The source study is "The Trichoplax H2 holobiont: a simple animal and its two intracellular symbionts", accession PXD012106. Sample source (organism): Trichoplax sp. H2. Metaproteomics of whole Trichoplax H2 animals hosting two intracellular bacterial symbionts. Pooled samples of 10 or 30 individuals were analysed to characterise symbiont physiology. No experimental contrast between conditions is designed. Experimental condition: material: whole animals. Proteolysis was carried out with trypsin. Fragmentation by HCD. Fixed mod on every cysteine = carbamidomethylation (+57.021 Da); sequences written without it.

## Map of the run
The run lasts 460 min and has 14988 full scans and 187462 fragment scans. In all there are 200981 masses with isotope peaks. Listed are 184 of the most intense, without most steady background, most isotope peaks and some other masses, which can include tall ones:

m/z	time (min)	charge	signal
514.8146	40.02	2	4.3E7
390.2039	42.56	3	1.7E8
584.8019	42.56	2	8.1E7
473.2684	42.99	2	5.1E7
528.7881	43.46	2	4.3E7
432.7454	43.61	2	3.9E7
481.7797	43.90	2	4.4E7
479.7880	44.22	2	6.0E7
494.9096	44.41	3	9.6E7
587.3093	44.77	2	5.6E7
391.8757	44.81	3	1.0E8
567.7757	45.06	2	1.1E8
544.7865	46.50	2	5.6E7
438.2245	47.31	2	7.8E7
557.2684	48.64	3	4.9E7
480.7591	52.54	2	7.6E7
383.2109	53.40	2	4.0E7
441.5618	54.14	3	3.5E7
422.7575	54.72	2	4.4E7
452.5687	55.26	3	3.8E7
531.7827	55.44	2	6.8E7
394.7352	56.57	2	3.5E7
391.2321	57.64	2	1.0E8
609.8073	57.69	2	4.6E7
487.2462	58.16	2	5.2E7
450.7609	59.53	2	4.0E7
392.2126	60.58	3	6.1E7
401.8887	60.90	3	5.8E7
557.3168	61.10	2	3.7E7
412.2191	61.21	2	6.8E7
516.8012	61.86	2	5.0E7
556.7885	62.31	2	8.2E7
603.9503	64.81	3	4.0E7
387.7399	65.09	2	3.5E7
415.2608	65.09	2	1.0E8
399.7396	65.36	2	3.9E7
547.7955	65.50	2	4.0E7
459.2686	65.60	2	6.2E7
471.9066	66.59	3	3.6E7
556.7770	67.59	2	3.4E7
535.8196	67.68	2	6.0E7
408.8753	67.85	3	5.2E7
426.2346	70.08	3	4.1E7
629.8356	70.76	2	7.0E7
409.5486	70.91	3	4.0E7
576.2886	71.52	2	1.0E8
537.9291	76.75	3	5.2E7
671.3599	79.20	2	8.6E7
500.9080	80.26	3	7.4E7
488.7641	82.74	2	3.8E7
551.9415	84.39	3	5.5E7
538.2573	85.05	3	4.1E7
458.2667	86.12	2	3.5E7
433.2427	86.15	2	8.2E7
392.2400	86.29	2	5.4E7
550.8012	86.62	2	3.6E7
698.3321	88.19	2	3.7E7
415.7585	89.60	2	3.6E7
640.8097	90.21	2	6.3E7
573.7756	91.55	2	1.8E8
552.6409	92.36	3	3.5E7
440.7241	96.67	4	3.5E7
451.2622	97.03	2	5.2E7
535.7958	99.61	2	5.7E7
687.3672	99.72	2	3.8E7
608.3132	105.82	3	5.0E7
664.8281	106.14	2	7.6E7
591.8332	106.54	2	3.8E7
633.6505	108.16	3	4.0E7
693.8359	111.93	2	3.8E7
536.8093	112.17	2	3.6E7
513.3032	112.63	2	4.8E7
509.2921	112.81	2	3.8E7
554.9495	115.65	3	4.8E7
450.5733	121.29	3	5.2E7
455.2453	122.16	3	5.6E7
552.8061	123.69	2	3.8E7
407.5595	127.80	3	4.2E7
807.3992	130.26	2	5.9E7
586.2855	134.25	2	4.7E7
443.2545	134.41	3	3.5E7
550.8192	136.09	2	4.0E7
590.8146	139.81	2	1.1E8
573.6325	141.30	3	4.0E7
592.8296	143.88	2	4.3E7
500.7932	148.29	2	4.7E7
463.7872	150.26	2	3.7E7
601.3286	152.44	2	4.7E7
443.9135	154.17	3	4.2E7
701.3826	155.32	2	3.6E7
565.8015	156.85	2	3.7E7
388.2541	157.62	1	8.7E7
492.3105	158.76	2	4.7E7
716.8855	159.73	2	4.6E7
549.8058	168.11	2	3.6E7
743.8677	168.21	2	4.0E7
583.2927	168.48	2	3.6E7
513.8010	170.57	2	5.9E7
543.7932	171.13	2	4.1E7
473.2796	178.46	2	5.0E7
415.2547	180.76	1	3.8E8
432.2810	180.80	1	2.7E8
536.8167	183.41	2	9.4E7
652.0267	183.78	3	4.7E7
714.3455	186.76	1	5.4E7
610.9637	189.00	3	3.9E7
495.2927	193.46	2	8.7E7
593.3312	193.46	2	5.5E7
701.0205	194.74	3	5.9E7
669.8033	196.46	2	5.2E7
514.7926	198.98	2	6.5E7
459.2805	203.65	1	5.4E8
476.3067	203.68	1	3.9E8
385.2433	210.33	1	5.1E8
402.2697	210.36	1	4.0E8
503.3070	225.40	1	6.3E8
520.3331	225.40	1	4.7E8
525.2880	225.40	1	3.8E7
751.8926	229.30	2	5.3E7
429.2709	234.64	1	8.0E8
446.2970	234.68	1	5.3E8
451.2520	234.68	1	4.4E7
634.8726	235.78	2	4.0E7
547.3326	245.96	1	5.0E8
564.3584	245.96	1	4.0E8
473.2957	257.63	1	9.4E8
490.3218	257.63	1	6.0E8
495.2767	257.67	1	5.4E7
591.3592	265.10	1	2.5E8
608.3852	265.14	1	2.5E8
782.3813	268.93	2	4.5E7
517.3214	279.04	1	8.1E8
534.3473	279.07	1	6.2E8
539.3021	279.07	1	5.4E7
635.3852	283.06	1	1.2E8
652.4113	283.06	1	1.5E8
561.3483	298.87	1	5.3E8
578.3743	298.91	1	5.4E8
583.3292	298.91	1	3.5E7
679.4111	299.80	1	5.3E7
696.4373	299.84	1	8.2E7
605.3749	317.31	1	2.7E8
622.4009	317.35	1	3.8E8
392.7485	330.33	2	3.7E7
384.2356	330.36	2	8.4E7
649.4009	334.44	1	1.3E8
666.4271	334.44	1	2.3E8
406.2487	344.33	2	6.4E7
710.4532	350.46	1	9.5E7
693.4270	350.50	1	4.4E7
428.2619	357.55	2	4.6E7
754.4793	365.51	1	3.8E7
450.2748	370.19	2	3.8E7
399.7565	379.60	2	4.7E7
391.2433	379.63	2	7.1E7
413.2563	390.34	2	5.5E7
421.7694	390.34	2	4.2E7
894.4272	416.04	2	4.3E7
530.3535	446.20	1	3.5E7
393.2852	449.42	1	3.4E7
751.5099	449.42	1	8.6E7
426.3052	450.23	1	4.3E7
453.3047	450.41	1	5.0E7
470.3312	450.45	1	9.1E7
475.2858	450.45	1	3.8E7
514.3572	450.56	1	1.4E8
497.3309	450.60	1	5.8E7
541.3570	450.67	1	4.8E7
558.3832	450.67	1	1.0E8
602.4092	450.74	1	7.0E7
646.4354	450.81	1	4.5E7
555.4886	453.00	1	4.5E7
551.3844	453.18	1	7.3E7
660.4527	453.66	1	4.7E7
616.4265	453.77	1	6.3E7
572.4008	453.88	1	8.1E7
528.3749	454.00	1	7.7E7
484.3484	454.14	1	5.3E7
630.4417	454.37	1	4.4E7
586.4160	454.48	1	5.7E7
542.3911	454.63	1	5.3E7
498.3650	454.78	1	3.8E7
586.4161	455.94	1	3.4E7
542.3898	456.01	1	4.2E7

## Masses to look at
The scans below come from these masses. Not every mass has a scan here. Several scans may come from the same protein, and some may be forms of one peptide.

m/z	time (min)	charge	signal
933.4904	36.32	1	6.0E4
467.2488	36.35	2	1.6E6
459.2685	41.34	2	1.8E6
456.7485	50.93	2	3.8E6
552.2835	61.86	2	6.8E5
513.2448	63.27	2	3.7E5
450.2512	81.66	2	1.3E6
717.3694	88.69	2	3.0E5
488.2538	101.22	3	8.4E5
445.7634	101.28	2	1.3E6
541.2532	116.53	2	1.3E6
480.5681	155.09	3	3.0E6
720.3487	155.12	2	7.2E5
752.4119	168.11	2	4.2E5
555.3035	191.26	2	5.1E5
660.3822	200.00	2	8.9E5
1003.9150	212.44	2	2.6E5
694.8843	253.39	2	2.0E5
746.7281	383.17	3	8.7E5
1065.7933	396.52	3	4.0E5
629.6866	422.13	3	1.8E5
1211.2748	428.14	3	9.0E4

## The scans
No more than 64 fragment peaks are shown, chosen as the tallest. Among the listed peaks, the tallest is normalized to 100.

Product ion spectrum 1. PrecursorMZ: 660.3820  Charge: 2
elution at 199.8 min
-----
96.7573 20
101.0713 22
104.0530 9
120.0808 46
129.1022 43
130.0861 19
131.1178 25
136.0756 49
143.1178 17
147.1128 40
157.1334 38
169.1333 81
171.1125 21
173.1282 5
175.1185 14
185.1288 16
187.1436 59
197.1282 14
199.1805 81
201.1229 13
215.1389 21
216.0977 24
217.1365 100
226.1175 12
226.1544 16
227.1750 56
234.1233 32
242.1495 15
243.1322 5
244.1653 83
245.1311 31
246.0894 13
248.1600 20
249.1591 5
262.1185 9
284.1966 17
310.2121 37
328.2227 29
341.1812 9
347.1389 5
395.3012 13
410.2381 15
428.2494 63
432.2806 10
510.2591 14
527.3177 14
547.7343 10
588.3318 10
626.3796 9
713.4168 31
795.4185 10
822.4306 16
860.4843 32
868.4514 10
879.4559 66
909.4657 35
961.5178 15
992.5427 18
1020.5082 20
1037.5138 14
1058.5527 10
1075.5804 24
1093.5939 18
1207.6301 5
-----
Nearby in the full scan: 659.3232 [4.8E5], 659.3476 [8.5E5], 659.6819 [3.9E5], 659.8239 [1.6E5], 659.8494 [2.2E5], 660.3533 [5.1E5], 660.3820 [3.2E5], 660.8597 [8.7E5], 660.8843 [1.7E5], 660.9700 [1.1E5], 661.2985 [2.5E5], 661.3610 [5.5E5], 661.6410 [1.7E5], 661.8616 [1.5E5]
Labelled peaks: 147.1128 -> y1, 244.1653 -> y2, 588.3318 -> y6, 822.4306 -> y8, 879.4559 -> y9, 992.5427 -> y10, 1093.5939 -> y11, 227.1750 -> b2, 328.2227 -> b3, 129.1022 -> y1-H2O, 130.0861 -> y1-NH3, 226.1544 -> y2-H2O, 1075.5804 -> y11-H2O, 310.2121 -> b3-H2O, 199.1805 -> a2, 216.0977 -> internal ASG, 136.0756 -> imm. Y
Best match: LLTIGYASGSIPK (high)
From: Enoyl reductase (ER) domain-containing protein (TRIADDRAFT_52177, B3RLZ4, Trichoplax adhaerens)
Probable second peptide in the scan: LGLQNDTFALTK/2 at m/z 660.86, with 171.1125 -> b2, 248.1600 -> y2, 284.1966 -> b3, 432.2806 -> y4, 795.4185 -> y7, 909.4657 -> y8, 1207.6301 -> y11

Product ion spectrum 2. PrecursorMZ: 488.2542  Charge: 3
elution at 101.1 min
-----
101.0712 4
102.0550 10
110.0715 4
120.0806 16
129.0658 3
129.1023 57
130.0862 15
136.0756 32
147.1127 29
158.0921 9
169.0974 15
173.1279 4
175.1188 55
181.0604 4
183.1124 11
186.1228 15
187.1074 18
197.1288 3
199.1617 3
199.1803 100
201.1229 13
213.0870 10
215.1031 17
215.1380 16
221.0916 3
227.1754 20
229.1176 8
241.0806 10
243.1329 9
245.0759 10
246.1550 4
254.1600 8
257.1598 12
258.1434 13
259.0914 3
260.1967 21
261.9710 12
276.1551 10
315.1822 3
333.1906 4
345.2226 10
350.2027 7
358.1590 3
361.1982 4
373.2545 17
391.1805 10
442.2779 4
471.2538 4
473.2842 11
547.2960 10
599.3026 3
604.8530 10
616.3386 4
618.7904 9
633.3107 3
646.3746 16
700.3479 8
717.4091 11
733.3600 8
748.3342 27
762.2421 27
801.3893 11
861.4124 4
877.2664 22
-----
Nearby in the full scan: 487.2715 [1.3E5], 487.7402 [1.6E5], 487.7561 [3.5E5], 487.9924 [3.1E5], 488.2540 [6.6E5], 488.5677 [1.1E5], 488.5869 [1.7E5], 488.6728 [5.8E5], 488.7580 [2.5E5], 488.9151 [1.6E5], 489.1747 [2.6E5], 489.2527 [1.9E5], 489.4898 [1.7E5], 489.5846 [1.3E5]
Labelled peaks: 175.1188 -> y1, 361.1982 -> y2, 599.3026 -> y4, 700.3479 -> y5, 801.3893 -> y6, 618.7904 -> y10^2, 227.1754 -> b2, 158.0921 -> y1-NH3, 199.1803 -> a2, 101.0712 -> imm. Q, 110.0715 -> imm. H, 136.0756 -> imm. Y
Best match: LIYGSQTTTHWR (high)
From: Fibrinogen C-terminal domain-containing protein (TRIADDRAFT_59874, B3S6P0, Trichoplax adhaerens)

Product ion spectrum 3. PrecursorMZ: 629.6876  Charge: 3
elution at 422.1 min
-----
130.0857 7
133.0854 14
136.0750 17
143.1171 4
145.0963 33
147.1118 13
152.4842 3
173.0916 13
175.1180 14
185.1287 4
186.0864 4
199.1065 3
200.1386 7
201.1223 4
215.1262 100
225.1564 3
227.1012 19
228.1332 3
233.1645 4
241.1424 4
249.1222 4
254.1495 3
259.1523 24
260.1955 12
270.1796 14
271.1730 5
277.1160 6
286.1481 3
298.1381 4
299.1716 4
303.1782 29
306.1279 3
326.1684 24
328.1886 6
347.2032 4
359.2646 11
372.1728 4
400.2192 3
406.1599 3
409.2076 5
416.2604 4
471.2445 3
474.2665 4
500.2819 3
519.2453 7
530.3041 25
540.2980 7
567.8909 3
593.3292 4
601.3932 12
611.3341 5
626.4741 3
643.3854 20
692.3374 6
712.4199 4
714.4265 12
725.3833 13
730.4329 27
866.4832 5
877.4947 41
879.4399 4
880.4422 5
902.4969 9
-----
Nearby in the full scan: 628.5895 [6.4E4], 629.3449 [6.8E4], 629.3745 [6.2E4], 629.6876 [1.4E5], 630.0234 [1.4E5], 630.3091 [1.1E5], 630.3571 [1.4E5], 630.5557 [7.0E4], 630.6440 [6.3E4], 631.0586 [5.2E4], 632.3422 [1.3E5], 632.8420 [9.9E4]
Labelled peaks: 147.1118 -> y1, 260.1955 -> y2, 359.2646 -> y3, 601.3932 -> y5, 730.4329 -> y6, 877.4947 -> y7, 173.0916 -> b2, 130.0857 -> y1-NH3, 712.4199 -> y6-H2O, 879.4399 -> b9-H2O, 880.4422 -> b9-NH3, 145.0963 -> a2, 298.1381 -> internal APE, 299.1716 -> internal LAN, 326.1684 -> internal PEV, 372.1728 -> internal EEI, 400.2192 -> internal TLAN, 406.1599 -> internal FEE, 471.2445 -> internal EEIV, 519.2453 -> internal IFEE, 540.2980 -> internal PEVTL, 611.3341 -> internal PEVTLA
Best match: TAPEVTLANIFEEIVIK (fairly high)
From: Transcription initiation factor TFIID subunit 1 (TRIADDRAFT_56340, B3RXV1, Trichoplax adhaerens)

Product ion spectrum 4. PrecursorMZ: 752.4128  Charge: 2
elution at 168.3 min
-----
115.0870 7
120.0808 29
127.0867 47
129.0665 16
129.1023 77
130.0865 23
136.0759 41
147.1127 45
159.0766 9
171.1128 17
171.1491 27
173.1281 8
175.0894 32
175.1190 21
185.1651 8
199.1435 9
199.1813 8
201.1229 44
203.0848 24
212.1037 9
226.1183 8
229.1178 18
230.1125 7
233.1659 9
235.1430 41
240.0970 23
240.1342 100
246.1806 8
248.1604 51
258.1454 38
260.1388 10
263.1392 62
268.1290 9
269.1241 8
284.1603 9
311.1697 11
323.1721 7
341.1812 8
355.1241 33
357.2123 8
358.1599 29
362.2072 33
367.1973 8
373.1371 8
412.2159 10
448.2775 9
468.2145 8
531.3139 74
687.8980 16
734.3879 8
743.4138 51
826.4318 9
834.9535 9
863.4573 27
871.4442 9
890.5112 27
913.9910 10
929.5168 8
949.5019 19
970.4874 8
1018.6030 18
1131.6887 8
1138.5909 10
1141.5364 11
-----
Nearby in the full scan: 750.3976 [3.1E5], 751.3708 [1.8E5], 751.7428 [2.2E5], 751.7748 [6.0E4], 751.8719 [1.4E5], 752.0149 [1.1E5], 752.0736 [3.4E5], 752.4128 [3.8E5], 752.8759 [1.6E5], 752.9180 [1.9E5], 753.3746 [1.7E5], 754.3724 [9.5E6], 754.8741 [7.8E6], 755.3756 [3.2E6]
Labelled peaks: 147.1127 -> y1, 248.1604 -> y2, 448.2775 -> y4, 890.5112 -> y8, 1018.6030 -> y9, 1131.6887 -> y10, 687.8980 -> y12^2, 373.1371 -> b3, 129.1023 -> y1-H2O, 130.0865 -> y1-NH3, 240.0970 -> b2-H2O, 355.1241 -> b3-H2O, 468.2145 -> b4-H2O, 230.1125 -> a2, 743.4138 -> p-H2O^2, 357.2123 -> internal DIK
Best match: EQDIKTEVLSITK (fairly high)
From: Enoyl reductase (ER) domain-containing protein (TRIADDRAFT_52177, B3RLZ4, Trichoplax adhaerens)

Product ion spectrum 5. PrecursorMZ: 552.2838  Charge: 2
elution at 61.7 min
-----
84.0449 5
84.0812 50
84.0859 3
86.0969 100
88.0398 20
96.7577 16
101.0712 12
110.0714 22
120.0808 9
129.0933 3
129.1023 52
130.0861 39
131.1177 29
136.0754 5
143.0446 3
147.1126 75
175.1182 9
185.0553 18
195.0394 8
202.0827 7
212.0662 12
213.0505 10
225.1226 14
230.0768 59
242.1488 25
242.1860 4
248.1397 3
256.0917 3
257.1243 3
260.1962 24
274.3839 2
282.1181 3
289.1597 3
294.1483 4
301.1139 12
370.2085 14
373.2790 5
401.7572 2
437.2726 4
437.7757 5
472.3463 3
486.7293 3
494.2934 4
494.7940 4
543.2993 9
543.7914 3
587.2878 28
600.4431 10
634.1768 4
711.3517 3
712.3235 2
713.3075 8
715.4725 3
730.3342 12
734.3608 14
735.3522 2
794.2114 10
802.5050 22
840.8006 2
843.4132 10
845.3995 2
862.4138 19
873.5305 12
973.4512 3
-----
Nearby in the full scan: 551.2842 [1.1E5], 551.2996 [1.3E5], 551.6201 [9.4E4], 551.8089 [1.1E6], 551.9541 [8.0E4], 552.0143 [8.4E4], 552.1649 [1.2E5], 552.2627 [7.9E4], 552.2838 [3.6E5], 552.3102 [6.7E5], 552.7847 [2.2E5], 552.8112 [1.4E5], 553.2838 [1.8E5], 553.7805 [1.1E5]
Labelled peaks: 175.1182 -> y1, 289.1597 -> y2, 587.2878 -> y5, 294.1483 -> y5^2, 734.3608 -> y6, 862.4138 -> y7, 242.1488 -> b2, 370.2085 -> b3, 973.4512 -> y8-NH3, 486.7293 -> y8-H2O^2, 225.1226 -> b2-NH3, 711.3517 -> b6-NH3, 84.0449 -> imm. Q-NH3, 86.0969 -> imm. L/I, 101.0712 -> imm. Q, 120.0808 -> imm. F
Best match: LQQFPNSNR (high)
From: Small ribosomal subunit protein uS9m (TRIADDRAFT_56526, B3RYE1, Trichoplax adhaerens)
Probable second peptide in the scan: DNASDKVIIK/2 at m/z 551.81, with 147.1126 -> y1, 230.0768 -> b2, 260.1962 -> y2, 301.1139 -> b3, 373.2790 -> y3, 472.3463 -> y4, 600.4431 -> y5, 715.4725 -> y6, 730.3342 -> b7, 802.5050 -> y7, 843.4132 -> b8

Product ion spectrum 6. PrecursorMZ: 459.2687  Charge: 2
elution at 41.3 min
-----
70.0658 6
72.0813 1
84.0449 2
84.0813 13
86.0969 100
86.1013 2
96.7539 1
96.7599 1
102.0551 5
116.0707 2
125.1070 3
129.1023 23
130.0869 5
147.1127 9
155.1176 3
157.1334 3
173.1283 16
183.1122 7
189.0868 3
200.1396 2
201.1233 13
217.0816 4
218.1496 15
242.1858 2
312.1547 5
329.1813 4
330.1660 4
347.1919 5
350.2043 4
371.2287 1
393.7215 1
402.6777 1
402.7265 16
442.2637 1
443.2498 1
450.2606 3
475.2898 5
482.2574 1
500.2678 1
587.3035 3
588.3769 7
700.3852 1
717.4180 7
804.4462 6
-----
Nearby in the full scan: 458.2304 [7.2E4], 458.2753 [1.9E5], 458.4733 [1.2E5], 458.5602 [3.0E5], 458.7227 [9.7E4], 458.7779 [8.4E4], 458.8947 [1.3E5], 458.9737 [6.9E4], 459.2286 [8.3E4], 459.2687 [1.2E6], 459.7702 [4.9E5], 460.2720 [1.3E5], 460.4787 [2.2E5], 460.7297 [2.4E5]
Labelled peaks: 147.1127 -> y1, 218.1496 -> y2, 588.3769 -> y5, 717.4180 -> y6, 804.4462 -> y7, 402.7265 -> y7^2, 201.1233 -> b2, 330.1660 -> b3, 700.3852 -> b6, 129.1023 -> y1-H2O, 130.0869 -> y1-NH3, 200.1396 -> y2-H2O, 350.2043 -> y6-H2O^2, 393.7215 -> y7-H2O^2, 183.1122 -> b2-H2O, 312.1547 -> b3-H2O, 173.1283 -> a2, 450.2606 -> p-H2O^2, 189.0868 -> internal SE-CO, 217.0816 -> internal SE, 242.1858 -> internal LK, 371.2287 -> internal ELK, 442.2637 -> internal ELKA, 500.2678 -> internal EELK, 84.0449 -> imm. E-H2O, 84.0813 -> imm. K-NH3, 86.0969 -> imm. L/I, 102.0551 -> imm. E
Best match: ISEELKAK (medium); else LSKEELAK (very low)
More than one sequence is compatible with the scan.
From: NAD(+) ADP-ribosyltransferase (TRIADDRAFT_61726, B3SBT2, Trichoplax adhaerens), if the peptide is right

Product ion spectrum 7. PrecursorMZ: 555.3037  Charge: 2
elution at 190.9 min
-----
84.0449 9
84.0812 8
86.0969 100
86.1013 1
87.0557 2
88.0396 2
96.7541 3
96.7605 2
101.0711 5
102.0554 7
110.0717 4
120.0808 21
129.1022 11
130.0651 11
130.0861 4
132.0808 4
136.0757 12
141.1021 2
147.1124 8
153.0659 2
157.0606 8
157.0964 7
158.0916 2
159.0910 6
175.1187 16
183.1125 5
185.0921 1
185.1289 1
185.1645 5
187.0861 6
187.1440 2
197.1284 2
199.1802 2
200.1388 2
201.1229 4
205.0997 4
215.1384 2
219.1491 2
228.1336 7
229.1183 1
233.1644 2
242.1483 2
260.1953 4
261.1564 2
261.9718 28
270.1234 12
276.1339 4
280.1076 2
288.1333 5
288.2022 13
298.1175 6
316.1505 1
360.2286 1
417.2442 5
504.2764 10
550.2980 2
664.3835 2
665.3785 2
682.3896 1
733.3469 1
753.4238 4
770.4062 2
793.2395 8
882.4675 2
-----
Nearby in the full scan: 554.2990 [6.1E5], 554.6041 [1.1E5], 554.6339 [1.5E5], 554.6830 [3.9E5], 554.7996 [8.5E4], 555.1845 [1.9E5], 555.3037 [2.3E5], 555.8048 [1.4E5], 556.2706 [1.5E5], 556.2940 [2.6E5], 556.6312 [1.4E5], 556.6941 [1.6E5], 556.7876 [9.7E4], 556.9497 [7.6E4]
Labelled peaks: 147.1124 -> y1, 260.1953 -> y2, 682.3896 -> y5, 753.4238 -> y6, 882.4675 -> y7, 228.1336 -> b2, 129.1022 -> y1-H2O, 130.0861 -> y1-NH3, 200.1388 -> a2, 84.0449 -> imm. E-H2O, 84.0812 -> imm. K-NH3, 86.0969 -> imm. L/I, 87.0557 -> imm. N, 101.0711 -> imm. Q, 102.0554 -> imm. E, 120.0808 -> imm. F
Best match: INEAFQFIK (high)
From: Enoyl reductase (ER) domain-containing protein (TRIADDRAFT_52177, B3RLZ4, Trichoplax adhaerens)

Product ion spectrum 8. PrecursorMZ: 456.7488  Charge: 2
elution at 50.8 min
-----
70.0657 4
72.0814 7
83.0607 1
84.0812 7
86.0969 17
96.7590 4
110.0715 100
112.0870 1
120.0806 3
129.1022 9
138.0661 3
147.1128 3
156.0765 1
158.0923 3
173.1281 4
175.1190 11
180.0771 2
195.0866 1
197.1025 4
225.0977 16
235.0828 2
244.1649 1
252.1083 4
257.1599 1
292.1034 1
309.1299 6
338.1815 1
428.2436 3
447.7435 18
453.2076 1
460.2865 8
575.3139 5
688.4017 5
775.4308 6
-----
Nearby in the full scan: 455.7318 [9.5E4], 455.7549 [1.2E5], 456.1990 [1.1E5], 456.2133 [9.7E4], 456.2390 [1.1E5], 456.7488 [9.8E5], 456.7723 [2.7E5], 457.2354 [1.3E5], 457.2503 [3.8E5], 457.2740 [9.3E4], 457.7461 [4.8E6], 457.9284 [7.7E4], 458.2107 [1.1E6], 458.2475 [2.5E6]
Labelled peaks: 175.1190 -> y1, 460.2865 -> y4, 575.3139 -> y5, 688.4017 -> y6, 775.4308 -> y7, 225.0977 -> b2, 338.1815 -> b3, 453.2076 -> b4, 158.0923 -> y1-NH3, 257.1599 -> y2-NH3, 197.1025 -> a2, 447.7435 -> p-H2O^2, 72.0814 -> imm. V, 86.0969 -> imm. L/I, 110.0715 -> imm. H, 112.0870 -> imm. R-NH3
Best match: HSIDSVVR (high)
From: Enoyl reductase (ER) domain-containing protein (TRIADDRAFT_52177, B3RLZ4, Trichoplax adhaerens)

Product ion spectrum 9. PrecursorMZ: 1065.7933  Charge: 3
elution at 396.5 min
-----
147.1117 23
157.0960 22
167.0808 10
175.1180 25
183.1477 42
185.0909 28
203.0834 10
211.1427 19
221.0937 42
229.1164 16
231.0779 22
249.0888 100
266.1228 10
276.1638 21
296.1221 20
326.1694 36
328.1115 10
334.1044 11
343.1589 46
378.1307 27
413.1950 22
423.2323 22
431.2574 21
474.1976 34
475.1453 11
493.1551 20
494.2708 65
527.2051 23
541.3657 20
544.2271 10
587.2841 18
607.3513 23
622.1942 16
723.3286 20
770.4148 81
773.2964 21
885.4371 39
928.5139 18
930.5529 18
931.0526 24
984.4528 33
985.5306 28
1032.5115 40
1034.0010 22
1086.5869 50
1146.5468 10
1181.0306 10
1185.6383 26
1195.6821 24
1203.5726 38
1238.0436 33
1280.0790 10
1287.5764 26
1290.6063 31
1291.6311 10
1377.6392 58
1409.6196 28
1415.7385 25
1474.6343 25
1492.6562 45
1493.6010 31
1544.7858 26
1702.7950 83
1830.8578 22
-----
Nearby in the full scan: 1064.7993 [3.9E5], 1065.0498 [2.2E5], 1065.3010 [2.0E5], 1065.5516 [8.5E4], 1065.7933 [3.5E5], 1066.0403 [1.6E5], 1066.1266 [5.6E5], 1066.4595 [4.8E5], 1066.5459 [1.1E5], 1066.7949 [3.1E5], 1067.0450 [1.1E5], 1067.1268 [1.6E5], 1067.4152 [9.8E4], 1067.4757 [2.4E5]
Labelled peaks: 175.1180 -> y1, 276.1638 -> y2, 423.2323 -> y3, 494.2708 -> y4, 607.3513 -> y5, 770.4148 -> y6, 885.4371 -> y7, 1032.5115 -> y8, 1146.5468 -> y9, 1203.5726 -> y10, 1290.6063 -> y11, 1377.6392 -> y12, 1492.6562 -> y13, 1702.7950 -> y15, 1830.8578 -> y17, 984.4528 -> y18^2, 1181.0306 -> y21^2, 1238.0436 -> y22^2, 1287.5764 -> y23^2, 1409.6196 -> y25^2, 249.0888 -> b2, 378.1307 -> b3, 493.1551 -> b4, 622.1942 -> b5, 1474.6343 -> y13-H2O, 185.0909 -> b2-CH4SO, 231.0779 -> b2-H2O, 475.1453 -> b4-H2O, 221.0937 -> a2, 183.1477 -> internal PI-CO, 211.1427 -> internal PI, 229.1164 -> internal EV, 266.1228 -> internal HGA, 326.1694 -> internal PID, 343.1589 -> internal EVN
Best match: M[Oxidation]TEDEVNDMFHGAPIDSSGNFDYIAFTR (high)
From: EF-hand domain-containing protein (TRIADDRAFT_38442, B3SB79, Trichoplax adhaerens)

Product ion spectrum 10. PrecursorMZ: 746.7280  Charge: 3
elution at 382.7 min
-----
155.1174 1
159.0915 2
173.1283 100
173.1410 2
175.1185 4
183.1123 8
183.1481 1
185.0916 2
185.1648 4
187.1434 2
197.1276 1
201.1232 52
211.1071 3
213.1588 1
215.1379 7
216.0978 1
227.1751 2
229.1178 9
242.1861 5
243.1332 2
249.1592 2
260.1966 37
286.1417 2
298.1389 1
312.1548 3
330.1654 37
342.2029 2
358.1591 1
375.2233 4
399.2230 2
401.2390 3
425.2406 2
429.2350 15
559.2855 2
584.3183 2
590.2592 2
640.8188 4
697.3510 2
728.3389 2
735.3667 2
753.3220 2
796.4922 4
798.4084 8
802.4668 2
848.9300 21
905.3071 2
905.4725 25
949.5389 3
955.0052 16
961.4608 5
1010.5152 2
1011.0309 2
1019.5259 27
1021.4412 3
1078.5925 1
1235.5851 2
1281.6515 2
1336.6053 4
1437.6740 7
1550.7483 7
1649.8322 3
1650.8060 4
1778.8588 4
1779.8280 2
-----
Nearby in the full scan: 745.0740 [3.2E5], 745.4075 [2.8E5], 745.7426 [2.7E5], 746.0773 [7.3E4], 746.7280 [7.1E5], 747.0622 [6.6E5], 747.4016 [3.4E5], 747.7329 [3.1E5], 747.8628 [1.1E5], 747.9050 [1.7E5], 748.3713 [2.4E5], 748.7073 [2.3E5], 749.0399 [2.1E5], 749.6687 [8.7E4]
Labelled peaks: 260.1966 -> y2, 375.2233 -> y3, 735.3667 -> y6, 961.4608 -> y8, 559.2855 -> y9^2, 640.8188 -> y10^2, 798.4084 -> y13^2, 848.9300 -> y14^2, 905.4725 -> y15^2, 955.0052 -> y16^2, 1019.5259 -> y17^2, 201.1232 -> b2, 330.1654 -> b3, 429.2350 -> b4, 242.1861 -> y2-H2O, 1010.5152 -> y17-H2O^2, 183.1123 -> b2-H2O, 312.1548 -> b3-H2O, 173.1283 -> a2, 401.2390 -> a4, 185.1648 -> internal VI-CO, 187.1434 -> internal IT-CO, 197.1276 -> internal IT-H2O, 211.1071 -> internal EV-H2O, 213.1588 -> internal VI, 215.1379 -> internal IT, 229.1178 -> internal EV, 243.1332 -> internal IE, 342.2029 -> internal IEV
Best match: SIEVITTTLYRPESCLDIK (high)
From: Fibrinogen C-terminal domain-containing protein (TRIADDRAFT_59874, B3S6P0, Trichoplax adhaerens)

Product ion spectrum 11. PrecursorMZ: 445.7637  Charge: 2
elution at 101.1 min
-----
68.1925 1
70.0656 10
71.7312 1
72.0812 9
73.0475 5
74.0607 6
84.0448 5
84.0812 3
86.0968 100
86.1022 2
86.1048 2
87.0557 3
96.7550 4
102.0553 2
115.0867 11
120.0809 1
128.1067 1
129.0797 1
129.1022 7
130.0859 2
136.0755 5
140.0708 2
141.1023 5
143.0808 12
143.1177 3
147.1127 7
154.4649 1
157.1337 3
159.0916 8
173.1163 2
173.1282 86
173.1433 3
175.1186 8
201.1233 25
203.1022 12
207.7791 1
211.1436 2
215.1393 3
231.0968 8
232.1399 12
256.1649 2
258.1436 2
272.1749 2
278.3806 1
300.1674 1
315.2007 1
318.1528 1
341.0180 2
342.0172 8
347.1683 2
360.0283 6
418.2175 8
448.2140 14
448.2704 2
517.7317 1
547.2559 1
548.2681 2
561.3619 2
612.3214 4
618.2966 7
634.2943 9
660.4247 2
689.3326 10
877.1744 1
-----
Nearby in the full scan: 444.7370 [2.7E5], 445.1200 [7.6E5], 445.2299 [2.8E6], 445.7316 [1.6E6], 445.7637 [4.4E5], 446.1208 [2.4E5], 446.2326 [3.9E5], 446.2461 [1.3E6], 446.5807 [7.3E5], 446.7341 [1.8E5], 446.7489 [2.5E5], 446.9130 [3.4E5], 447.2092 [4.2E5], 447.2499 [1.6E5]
Labelled peaks: 147.1127 -> y1, 448.2704 -> y4, 561.3619 -> y5, 660.4247 -> y6, 231.0968 -> b2, 129.1022 -> y1-H2O, 130.0859 -> y1-NH3, 272.1749 -> y5-H2O^2, 74.0607 -> a1, 203.1022 -> a2, 72.0812 -> imm. V, 84.0448 -> imm. E-H2O, 84.0812 -> imm. K-NH3, 86.0968 -> imm. L/I, 102.0553 -> imm. E
Best match: TEVLSITK (fairly high)
From: Enoyl reductase (ER) domain-containing protein (TRIADDRAFT_52177, B3RLZ4, Trichoplax adhaerens)
Probable second peptide in the scan: AALWTDGR/2 at m/z 445.23, with 143.0808 -> b2, 175.1186 -> y1, 232.1399 -> y2, 256.1649 -> b3, 347.1683 -> y3, 448.2140 -> y4, 634.2943 -> y5

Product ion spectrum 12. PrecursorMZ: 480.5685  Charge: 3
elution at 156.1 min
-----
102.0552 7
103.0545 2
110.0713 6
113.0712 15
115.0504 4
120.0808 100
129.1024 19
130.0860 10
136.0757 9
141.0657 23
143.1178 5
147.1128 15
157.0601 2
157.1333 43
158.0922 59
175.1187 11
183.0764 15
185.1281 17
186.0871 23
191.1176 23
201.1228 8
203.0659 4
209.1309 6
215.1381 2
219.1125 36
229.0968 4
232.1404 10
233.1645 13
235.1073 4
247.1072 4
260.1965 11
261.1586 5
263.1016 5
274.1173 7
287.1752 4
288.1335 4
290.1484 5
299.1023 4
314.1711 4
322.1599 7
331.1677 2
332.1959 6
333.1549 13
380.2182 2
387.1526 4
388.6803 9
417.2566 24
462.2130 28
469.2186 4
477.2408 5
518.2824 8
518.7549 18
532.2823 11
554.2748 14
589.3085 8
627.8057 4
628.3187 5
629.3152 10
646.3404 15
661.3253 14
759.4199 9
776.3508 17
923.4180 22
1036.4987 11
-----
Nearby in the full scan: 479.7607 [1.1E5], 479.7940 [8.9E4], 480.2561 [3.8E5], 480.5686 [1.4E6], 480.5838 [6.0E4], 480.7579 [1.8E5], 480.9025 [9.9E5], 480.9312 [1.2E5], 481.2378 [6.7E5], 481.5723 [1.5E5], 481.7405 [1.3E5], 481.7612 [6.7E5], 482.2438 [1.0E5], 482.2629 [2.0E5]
Labelled peaks: 175.1187 -> y1, 232.1404 -> y2, 417.2566 -> y4, 209.1309 -> y4^2, 532.2823 -> y5, 661.3253 -> y6, 331.1677 -> y6^2, 776.3508 -> y7, 388.6803 -> y7^2, 923.4180 -> y8, 462.2130 -> y8^2, 1036.4987 -> y9, 518.7549 -> y9^2, 554.2748 -> y10^2, 627.8057 -> y11^2, 186.0871 -> b2, 333.1549 -> b3, 322.1599 -> y6-H2O^2, 646.3404 -> b6-H2O, 158.0922 -> a2, 157.1333 -> internal AL-CO, 185.1281 -> internal AL, 191.1176 -> internal AF-CO, 219.1125 -> internal AF, 233.1645 -> internal LF-CO, 235.1073 -> internal FD-CO, 261.1586 -> internal LF, 263.1016 -> internal FD, 290.1484 -> internal AFA, 332.1959 -> internal FAL, 102.0552 -> imm. E, 120.0808 -> imm. F
Best match: NAFALFDEDGKGR (high)
From: EF-hand domain-containing protein (TRIADDRAFT_38442, B3SB79, Trichoplax adhaerens)

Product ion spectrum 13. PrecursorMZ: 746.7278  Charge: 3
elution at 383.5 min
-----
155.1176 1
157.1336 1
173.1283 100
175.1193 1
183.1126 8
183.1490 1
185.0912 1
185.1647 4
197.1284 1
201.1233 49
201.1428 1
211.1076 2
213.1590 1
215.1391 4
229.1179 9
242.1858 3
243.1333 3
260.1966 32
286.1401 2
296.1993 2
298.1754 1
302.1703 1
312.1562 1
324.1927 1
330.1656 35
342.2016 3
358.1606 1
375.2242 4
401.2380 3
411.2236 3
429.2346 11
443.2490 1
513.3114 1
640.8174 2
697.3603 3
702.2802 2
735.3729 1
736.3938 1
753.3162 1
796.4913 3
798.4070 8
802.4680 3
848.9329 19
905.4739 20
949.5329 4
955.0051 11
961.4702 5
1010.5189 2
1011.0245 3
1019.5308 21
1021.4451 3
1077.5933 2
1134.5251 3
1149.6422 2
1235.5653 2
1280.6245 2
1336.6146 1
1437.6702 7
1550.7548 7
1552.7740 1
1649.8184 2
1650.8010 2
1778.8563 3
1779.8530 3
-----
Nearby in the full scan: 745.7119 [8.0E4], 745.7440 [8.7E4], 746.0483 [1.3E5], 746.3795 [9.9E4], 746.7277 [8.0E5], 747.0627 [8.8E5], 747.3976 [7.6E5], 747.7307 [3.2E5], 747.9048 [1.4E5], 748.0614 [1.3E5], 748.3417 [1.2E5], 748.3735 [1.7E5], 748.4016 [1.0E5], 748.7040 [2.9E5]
The same precursor as scan 10. Shared peaks include that scan's y6, y8, y10^2, y13^2, y14^2, y15^2, y16^2 and y17^2.
Labelled peaks: 260.1966 -> y2, 375.2242 -> y3, 735.3729 -> y6, 961.4702 -> y8, 1280.6245 -> y10, 640.8174 -> y10^2, 697.3603 -> y11^2, 798.4070 -> y13^2, 848.9329 -> y14^2, 905.4739 -> y15^2, 955.0051 -> y16^2, 1019.5308 -> y17^2, 201.1233 -> b2, 330.1656 -> b3, 429.2346 -> b4, 242.1858 -> y2-H2O, 1010.5189 -> y17-H2O^2, 1011.0245 -> y17-NH3^2, 183.1126 -> b2-H2O, 312.1562 -> b3-H2O, 411.2236 -> b4-H2O, 173.1283 -> a2, 302.1703 -> a3, 401.2380 -> a4, 185.1647 -> internal VI-CO, 197.1284 -> internal IT-H2O, 211.1076 -> internal EV-H2O, 213.1590 -> internal VI, 215.1391 -> internal IT, 229.1179 -> internal EV, 243.1333 -> internal IE, 324.1927 -> internal IEV-H2O, 342.2016 -> internal IEV, 443.2490 -> internal EVIT, 702.2802 -> internal PESCLD
Best match: SIEVITTTLYRPESCLDIK (high)
From: Fibrinogen C-terminal domain-containing protein (TRIADDRAFT_59874, B3S6P0, Trichoplax adhaerens)

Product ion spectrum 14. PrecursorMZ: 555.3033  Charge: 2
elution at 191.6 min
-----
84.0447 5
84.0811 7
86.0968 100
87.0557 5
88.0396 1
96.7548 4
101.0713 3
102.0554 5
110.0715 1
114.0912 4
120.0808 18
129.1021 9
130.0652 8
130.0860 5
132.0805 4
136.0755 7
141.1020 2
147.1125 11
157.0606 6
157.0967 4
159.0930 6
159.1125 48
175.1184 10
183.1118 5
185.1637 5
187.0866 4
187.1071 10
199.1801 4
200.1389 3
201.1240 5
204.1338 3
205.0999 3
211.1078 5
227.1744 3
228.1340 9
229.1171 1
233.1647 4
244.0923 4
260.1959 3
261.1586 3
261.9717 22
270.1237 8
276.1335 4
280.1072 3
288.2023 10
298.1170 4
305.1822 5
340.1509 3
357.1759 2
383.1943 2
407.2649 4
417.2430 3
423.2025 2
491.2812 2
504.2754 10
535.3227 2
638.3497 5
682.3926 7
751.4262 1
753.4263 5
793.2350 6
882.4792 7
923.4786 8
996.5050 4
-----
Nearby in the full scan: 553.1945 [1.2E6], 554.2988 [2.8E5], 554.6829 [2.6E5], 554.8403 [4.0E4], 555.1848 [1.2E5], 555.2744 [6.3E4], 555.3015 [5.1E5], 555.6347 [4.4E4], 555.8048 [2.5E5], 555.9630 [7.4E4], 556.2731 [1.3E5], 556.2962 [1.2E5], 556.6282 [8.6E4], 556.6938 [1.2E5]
Same precursor as scan 7. Recurring here: that scan's b2, y1, y2, y5 and y6.
Labelled peaks: 147.1125 -> y1, 260.1959 -> y2, 407.2649 -> y3, 535.3227 -> y4, 682.3926 -> y5, 753.4263 -> y6, 996.5050 -> y8, 228.1340 -> b2, 357.1759 -> b3, 129.1021 -> y1-H2O, 130.0860 -> y1-NH3, 211.1078 -> b2-NH3, 340.1509 -> b3-NH3, 200.1389 -> a2, 423.2025 -> internal FQF, 84.0447 -> imm. E-H2O, 84.0811 -> imm. K-NH3, 86.0968 -> imm. L/I, 87.0557 -> imm. N, 101.0713 -> imm. Q, 102.0554 -> imm. E, 120.0808 -> imm. F
Best match: INEAFQFIK (high)
From: Enoyl reductase (ER) domain-containing protein (TRIADDRAFT_52177, B3RLZ4, Trichoplax adhaerens)

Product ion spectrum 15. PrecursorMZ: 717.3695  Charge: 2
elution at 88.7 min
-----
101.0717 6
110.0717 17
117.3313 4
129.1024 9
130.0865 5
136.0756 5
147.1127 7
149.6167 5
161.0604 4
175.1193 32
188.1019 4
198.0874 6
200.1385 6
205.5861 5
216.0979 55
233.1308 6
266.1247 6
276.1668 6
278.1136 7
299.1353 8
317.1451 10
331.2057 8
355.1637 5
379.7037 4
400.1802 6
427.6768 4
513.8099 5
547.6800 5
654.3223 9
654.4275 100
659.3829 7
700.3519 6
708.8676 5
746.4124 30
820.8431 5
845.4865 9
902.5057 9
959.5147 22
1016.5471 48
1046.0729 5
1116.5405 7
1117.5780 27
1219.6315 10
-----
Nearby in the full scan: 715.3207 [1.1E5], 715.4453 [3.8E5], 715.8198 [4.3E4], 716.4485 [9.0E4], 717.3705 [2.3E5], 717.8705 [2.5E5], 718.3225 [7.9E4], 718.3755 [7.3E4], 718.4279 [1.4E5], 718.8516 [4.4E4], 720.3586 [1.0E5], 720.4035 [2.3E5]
Labelled peaks: 175.1193 -> y1, 331.2057 -> y3, 659.3829 -> y6, 746.4124 -> y7, 845.4865 -> y8, 902.5057 -> y9, 959.5147 -> y10, 1016.5471 -> y11, 1117.5780 -> y12, 216.0979 -> b2, 317.1451 -> b3, 198.0874 -> b2-H2O, 299.1353 -> b3-H2O, 400.1802 -> b4-H2O, 188.1019 -> a2, 708.8676 -> p-NH3^2
Best match: TNTTGGGVSNTLGVR (high)
From: Transcription initiation factor TFIID subunit 1 (TRIADDRAFT_56340, B3RXV1, Trichoplax adhaerens)

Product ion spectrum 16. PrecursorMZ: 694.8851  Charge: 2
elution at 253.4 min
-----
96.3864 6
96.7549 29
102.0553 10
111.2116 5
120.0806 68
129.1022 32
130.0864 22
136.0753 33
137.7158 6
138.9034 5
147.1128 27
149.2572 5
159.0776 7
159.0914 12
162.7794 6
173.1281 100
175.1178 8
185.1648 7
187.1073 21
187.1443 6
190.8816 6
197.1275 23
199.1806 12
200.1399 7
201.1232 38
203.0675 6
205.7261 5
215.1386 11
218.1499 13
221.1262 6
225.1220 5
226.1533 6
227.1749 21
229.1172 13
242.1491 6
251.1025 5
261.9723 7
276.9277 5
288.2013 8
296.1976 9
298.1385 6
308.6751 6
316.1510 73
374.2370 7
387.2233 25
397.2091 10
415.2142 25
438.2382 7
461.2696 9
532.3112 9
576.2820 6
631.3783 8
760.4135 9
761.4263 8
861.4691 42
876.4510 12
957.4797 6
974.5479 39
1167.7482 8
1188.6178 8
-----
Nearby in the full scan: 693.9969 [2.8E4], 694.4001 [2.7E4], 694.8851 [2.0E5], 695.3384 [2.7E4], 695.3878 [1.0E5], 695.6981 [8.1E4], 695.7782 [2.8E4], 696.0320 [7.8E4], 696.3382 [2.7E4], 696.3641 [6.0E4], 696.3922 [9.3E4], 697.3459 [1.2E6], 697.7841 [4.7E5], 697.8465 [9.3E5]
Labelled peaks: 147.1128 -> y1, 218.1499 -> y2, 374.2370 -> y4, 461.2696 -> y5, 532.3112 -> y6, 631.3783 -> y7, 760.4135 -> y8, 861.4691 -> y9, 974.5479 -> y10, 201.1232 -> b2, 316.1510 -> b3, 415.2142 -> b4, 129.1022 -> y1-H2O, 130.0864 -> y1-NH3, 200.1399 -> y2-H2O, 298.1385 -> b3-H2O, 397.2091 -> b4-H2O, 173.1281 -> a2, 387.2233 -> a4, 159.0776 -> internal AS, 187.1443 -> internal LT-CO, 197.1275 -> internal LT-H2O, 215.1386 -> internal LT, 229.1172 -> internal LD, 102.0553 -> imm. E
Best match: SLDVLTEVASGVAK (high)
From: Uncharacterized protein (TRIADDRAFT_52216, B3RM33, Trichoplax adhaerens)

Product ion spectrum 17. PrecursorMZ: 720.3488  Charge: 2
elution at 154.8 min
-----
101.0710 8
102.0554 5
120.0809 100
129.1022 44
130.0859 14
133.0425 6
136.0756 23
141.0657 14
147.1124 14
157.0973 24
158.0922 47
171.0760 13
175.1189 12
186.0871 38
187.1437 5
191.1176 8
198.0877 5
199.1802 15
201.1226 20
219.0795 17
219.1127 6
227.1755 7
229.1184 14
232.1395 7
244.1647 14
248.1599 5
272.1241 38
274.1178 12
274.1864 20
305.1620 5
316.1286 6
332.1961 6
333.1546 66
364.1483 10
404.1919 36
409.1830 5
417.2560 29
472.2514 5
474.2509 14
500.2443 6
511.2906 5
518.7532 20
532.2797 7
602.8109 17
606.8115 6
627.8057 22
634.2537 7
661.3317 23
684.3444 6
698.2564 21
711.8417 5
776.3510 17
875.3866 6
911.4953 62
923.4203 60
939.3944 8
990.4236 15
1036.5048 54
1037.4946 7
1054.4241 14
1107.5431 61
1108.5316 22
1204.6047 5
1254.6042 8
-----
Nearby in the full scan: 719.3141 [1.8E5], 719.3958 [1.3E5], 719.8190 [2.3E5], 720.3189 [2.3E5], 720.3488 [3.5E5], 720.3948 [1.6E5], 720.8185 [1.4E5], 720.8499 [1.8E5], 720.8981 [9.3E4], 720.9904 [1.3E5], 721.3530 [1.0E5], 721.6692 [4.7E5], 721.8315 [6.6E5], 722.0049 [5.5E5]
Same neutral mass as scan 12, at another charge. The peaks in common include that scan's y4, y5, y6, y7, y8, y9, y9^2 and y11^2.
Labelled peaks: 175.1189 -> y1, 232.1395 -> y2, 417.2560 -> y4, 532.2797 -> y5, 661.3317 -> y6, 776.3510 -> y7, 923.4203 -> y8, 1036.5048 -> y9, 518.7532 -> y9^2, 1107.5431 -> y10, 1254.6042 -> y11, 627.8057 -> y11^2, 186.0871 -> b2, 333.1546 -> b3, 404.1919 -> b4, 316.1286 -> b3-NH3, 500.2443 -> b5-NH3, 158.0922 -> a2, 305.1620 -> a3, 711.8417 -> p-NH3^2, 191.1176 -> internal AF-CO, 219.1127 -> internal AF, 332.1961 -> internal FAL, 102.0554 -> imm. E, 120.0809 -> imm. F
Best match: NAFALFDEDGKGR (high)
From: EF-hand domain-containing protein (TRIADDRAFT_38442, B3SB79, Trichoplax adhaerens)
Probable second peptide in the scan: GVDLDQLCEM[Oxidation]SR/2 at m/z 719.82, with 157.0973 -> b2, 272.1241 -> b3, 409.1830 -> y3, 698.2564 -> y5, 939.3944 -> y7, 1054.4241 -> y8

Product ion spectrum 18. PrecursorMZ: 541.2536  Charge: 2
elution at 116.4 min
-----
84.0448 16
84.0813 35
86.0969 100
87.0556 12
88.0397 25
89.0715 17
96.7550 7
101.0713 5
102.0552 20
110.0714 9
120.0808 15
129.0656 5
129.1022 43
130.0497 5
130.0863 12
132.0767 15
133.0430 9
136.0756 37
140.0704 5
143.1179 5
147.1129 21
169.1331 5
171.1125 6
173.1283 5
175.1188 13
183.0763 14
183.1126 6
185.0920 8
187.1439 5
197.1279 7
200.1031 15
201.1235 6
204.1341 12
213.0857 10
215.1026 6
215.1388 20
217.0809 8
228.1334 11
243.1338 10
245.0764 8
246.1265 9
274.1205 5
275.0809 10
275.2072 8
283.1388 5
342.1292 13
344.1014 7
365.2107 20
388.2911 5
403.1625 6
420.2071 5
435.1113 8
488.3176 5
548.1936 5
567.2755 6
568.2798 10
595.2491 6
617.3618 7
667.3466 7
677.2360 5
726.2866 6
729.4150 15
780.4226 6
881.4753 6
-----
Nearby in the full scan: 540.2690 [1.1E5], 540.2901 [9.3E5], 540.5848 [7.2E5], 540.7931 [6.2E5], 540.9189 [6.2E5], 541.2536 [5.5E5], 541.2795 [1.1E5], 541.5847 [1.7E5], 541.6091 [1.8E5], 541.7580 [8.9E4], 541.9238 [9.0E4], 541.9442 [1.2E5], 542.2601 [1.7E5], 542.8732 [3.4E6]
Labelled peaks: 175.1188 -> y1, 595.2491 -> y5, 726.2866 -> y6, 243.1338 -> b2, 102.0552 -> a1, 215.1388 -> a2, 84.0448 -> imm. E-H2O, 86.0969 -> imm. L/I, 88.0397 -> imm. D
Best match: ELLMTM[Oxidation]GDR (fairly high); else ELLM[Oxidation]TMGDR (very low)
Too few site-determining ions to place the modification firmly.
From: EF-hand domain-containing protein (TRIADDRAFT_38442, B3SB79, Trichoplax adhaerens)
Probable second peptide in the scan: NCCLEVDPDEIKK/3 at m/z 540.59, with 147.1129 -> y1, 275.0809 -> b2, 275.2072 -> y2, 388.2911 -> y3, 435.1113 -> b3, 548.1936 -> b4, 677.2360 -> b5, 729.4150 -> y6

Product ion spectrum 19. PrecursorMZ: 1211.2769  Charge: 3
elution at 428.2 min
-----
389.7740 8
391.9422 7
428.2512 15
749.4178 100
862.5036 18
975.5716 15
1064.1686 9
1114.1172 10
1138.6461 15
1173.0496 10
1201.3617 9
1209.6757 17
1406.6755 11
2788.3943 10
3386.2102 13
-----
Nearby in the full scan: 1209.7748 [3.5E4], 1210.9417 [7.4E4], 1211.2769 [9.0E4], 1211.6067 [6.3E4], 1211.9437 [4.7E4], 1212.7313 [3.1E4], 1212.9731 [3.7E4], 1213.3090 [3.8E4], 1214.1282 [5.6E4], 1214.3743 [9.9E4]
Labelled peaks: 749.4178 -> y7, 862.5036 -> y8, 975.5716 -> y9, 1138.6461 -> y10, 1209.6757 -> y11, 1406.6755 -> b12
Best match: LALMMEKDPETFTDQDIEEALAYLLPSSLFAK picked at isotope +2 (low)
From: Small ribosomal subunit protein uS9m (TRIADDRAFT_56526, B3RYE1, Trichoplax adhaerens), if the peptide is right

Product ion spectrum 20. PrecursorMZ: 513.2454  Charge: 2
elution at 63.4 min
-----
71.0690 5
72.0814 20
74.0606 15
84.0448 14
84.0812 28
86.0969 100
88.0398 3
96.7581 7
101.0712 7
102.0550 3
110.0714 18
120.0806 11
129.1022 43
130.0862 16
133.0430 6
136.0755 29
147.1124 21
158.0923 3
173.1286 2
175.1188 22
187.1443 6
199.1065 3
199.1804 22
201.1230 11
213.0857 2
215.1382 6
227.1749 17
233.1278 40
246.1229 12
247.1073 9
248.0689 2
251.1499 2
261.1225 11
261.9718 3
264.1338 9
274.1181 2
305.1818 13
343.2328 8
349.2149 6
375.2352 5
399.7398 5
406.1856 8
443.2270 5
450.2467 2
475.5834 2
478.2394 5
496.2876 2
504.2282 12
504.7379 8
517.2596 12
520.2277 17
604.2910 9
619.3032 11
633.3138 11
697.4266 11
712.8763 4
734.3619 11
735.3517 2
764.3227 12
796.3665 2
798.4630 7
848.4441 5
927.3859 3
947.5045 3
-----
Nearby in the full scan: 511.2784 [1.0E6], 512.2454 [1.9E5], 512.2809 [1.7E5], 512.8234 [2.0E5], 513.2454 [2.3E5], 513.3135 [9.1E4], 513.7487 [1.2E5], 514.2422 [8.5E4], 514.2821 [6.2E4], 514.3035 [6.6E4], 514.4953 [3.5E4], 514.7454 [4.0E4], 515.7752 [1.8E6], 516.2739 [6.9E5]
Labelled peaks: 175.1188 -> y1, 406.1856 -> y3, 520.2277 -> y4, 633.3138 -> y5, 734.3619 -> y6, 158.0923 -> y1-NH3, 274.1181 -> b2-H2O, 101.0712 -> a1, 264.1338 -> a2, 504.7379 -> p-NH3^2, 74.0606 -> imm. T, 84.0448 -> imm. Q-NH3, 86.0969 -> imm. L/I, 133.0430 -> imm. C(cam), 136.0755 -> imm. Y
Best match: QYTLNACR (high)
From: FZ domain-containing protein (TRIADDRAFT_54739, B3RSV1, Trichoplax adhaerens)

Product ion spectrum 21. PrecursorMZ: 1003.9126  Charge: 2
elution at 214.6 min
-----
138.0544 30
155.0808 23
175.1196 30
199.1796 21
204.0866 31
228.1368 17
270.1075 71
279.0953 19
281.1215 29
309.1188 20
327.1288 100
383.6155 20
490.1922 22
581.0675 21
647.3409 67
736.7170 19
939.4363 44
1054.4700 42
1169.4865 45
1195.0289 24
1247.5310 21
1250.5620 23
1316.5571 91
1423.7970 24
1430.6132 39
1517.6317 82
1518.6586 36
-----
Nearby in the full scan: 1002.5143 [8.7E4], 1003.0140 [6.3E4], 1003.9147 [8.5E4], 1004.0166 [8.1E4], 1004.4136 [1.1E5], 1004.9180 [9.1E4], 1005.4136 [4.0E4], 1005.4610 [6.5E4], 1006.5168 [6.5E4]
Labelled peaks: none made
Best match: unassigned

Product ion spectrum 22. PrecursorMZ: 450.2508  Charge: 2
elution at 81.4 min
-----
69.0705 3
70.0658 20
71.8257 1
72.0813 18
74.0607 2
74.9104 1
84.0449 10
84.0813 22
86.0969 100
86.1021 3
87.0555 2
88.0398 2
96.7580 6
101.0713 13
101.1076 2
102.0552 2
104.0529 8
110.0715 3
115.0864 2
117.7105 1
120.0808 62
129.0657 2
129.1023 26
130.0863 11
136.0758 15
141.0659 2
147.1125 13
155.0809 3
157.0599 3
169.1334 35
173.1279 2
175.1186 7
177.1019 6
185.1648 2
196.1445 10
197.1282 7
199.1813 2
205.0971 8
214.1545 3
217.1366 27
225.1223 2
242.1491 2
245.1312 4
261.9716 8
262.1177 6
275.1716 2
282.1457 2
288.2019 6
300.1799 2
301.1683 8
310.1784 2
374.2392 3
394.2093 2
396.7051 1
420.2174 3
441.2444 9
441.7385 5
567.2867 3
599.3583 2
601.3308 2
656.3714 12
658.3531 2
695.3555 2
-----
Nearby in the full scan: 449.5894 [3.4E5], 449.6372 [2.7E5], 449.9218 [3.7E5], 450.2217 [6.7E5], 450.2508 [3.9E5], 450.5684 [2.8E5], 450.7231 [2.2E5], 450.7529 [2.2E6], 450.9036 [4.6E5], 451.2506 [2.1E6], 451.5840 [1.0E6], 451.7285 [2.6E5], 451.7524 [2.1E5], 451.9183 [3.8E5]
Labelled peaks: 175.1186 -> y1, 288.2019 -> y2, 601.3308 -> y5, 301.1683 -> y5^2, 658.3531 -> y6, 242.1491 -> b2, 225.1223 -> b2-NH3, 282.1457 -> b3-NH3, 101.0713 -> a1, 214.1545 -> a2, 441.2444 -> p-H2O^2, 441.7385 -> p-NH3^2, 70.0658 -> imm. P, 84.0449 -> imm. E-H2O, 86.0969 -> imm. L/I, 102.0552 -> imm. E
Best match: QLGPSELR (fairly high)
From: Enoyl reductase (ER) domain-containing protein (TRIADDRAFT_52177, B3RLZ4, Trichoplax adhaerens)

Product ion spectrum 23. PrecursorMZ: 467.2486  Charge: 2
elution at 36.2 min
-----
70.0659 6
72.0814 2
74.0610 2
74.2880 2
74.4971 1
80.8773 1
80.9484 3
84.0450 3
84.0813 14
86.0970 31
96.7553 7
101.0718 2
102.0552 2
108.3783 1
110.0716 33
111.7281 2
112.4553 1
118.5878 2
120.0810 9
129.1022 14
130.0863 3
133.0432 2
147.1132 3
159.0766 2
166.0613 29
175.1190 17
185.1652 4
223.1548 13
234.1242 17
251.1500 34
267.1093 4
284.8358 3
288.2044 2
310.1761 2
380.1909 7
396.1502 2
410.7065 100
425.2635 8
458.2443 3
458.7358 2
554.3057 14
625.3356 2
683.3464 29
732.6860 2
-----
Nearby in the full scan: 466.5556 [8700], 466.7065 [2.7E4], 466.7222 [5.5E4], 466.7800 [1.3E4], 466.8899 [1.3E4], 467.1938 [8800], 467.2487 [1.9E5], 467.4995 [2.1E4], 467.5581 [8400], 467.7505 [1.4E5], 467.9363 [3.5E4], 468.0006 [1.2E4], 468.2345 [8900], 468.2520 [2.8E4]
Labelled peaks: 175.1190 -> y1, 288.2044 -> y2, 425.2635 -> y3, 554.3057 -> y4, 683.3464 -> y5, 410.7065 -> y6^2, 251.1500 -> b2, 380.1909 -> b3, 223.1548 -> a2, 458.2443 -> p-H2O^2, 458.7358 -> p-NH3^2, 267.1093 -> internal HE, 396.1502 -> internal HEE, 84.0450 -> imm. E-H2O, 86.0970 -> imm. L/I, 102.0552 -> imm. E, 110.0716 -> imm. H
Best match: IHEEHLR (high)
From: EF-hand domain-containing protein (TRIADDRAFT_38442, B3SB79, Trichoplax adhaerens)

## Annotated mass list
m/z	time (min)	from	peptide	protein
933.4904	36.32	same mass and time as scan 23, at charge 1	IHEEHLR	EF-hand domain-containing protein (B3SB79)
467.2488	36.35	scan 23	IHEEHLR	EF-hand domain-containing protein (B3SB79)
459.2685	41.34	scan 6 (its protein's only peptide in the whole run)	ISEELKAK (uncertain)	NAD(+) ADP-ribosyltransferase (B3SBT2), if the peptide is right (rests on one peptide)
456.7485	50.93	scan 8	HSIDSVVR	Enoyl reductase (ER) domain-containing protein (B3RLZ4)
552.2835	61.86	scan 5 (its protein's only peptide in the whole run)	LQQFPNSNR	Small ribosomal subunit protein uS9m (B3RYE1) (rests on one peptide)
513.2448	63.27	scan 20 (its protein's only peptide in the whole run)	QYTLNACR	FZ domain-containing protein (B3RSV1) (rests on one peptide)
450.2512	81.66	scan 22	QLGPSELR	Enoyl reductase (ER) domain-containing protein (B3RLZ4)
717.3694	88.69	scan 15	TNTTGGGVSNTLGVR	Transcription initiation factor TFIID subunit 1 (B3RXV1)
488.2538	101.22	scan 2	LIYGSQTTTHWR	Fibrinogen C-terminal domain-containing protein (B3S6P0)
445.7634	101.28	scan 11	TEVLSITK	Enoyl reductase (ER) domain-containing protein (B3RLZ4)
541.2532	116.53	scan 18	ELLMTM[Oxidation]GDR (site uncertain)	EF-hand domain-containing protein (B3SB79)
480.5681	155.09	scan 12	NAFALFDEDGKGR	EF-hand domain-containing protein (B3SB79)
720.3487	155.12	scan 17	NAFALFDEDGKGR	EF-hand domain-containing protein (B3SB79)
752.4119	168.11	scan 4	EQDIKTEVLSITK	Enoyl reductase (ER) domain-containing protein (B3RLZ4)
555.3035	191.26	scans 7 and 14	INEAFQFIK	Enoyl reductase (ER) domain-containing protein (B3RLZ4)
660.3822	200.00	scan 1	LLTIGYASGSIPK	Enoyl reductase (ER) domain-containing protein (B3RLZ4)
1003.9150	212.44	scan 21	unassigned	-
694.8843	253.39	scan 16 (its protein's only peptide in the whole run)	SLDVLTEVASGVAK	Uncharacterized protein (B3RM33) (rests on one peptide)
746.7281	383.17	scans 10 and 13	SIEVITTTLYRPESCLDIK	Fibrinogen C-terminal domain-containing protein (B3S6P0)
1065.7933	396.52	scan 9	M[Oxidation]TEDEVNDMFHGAPIDSSGNFDYIAFTR	EF-hand domain-containing protein (B3SB79)
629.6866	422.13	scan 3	TAPEVTLANIFEEIVIK	Transcription initiation factor TFIID subunit 1 (B3RXV1)
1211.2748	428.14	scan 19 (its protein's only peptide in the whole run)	LALMMEKDPETFTDQDIEEALAYLLPSSLFAK picked at isotope +2 (uncertain)	Small ribosomal subunit protein uS9m (B3RYE1), if the peptide is right (rests on one peptide)

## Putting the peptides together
- Scans 1, 4, 7, 8, 11, 14 and 22: 6 peptides of Enoyl reductase (ER) domain-containing protein (TRIADDRAFT_52177, B3RLZ4, Trichoplax adhaerens). These scans cover residues 52-59, 222-234, 263-275, 288-295 and 315-323 of its 336 residues.
- Scans 2, 10 and 13: 2 peptides of Fibrinogen C-terminal domain-containing protein (TRIADDRAFT_59874, B3S6P0, Trichoplax adhaerens). These scans cover residues 23-41 and 130-141 of its 275 residues.
- Scans 3 and 15: 2 peptides of Transcription initiation factor TFIID subunit 1 (TRIADDRAFT_56340, B3RXV1, Trichoplax adhaerens). These scans cover residues 551-565 and 1471-1487 of its 1794 residues.
- Scans 9, 12, 17, 18 and 23: 4 peptides of EF-hand domain-containing protein (TRIADDRAFT_38442, B3SB79, Trichoplax adhaerens). These scans cover residues 105-161 of its 171 residues.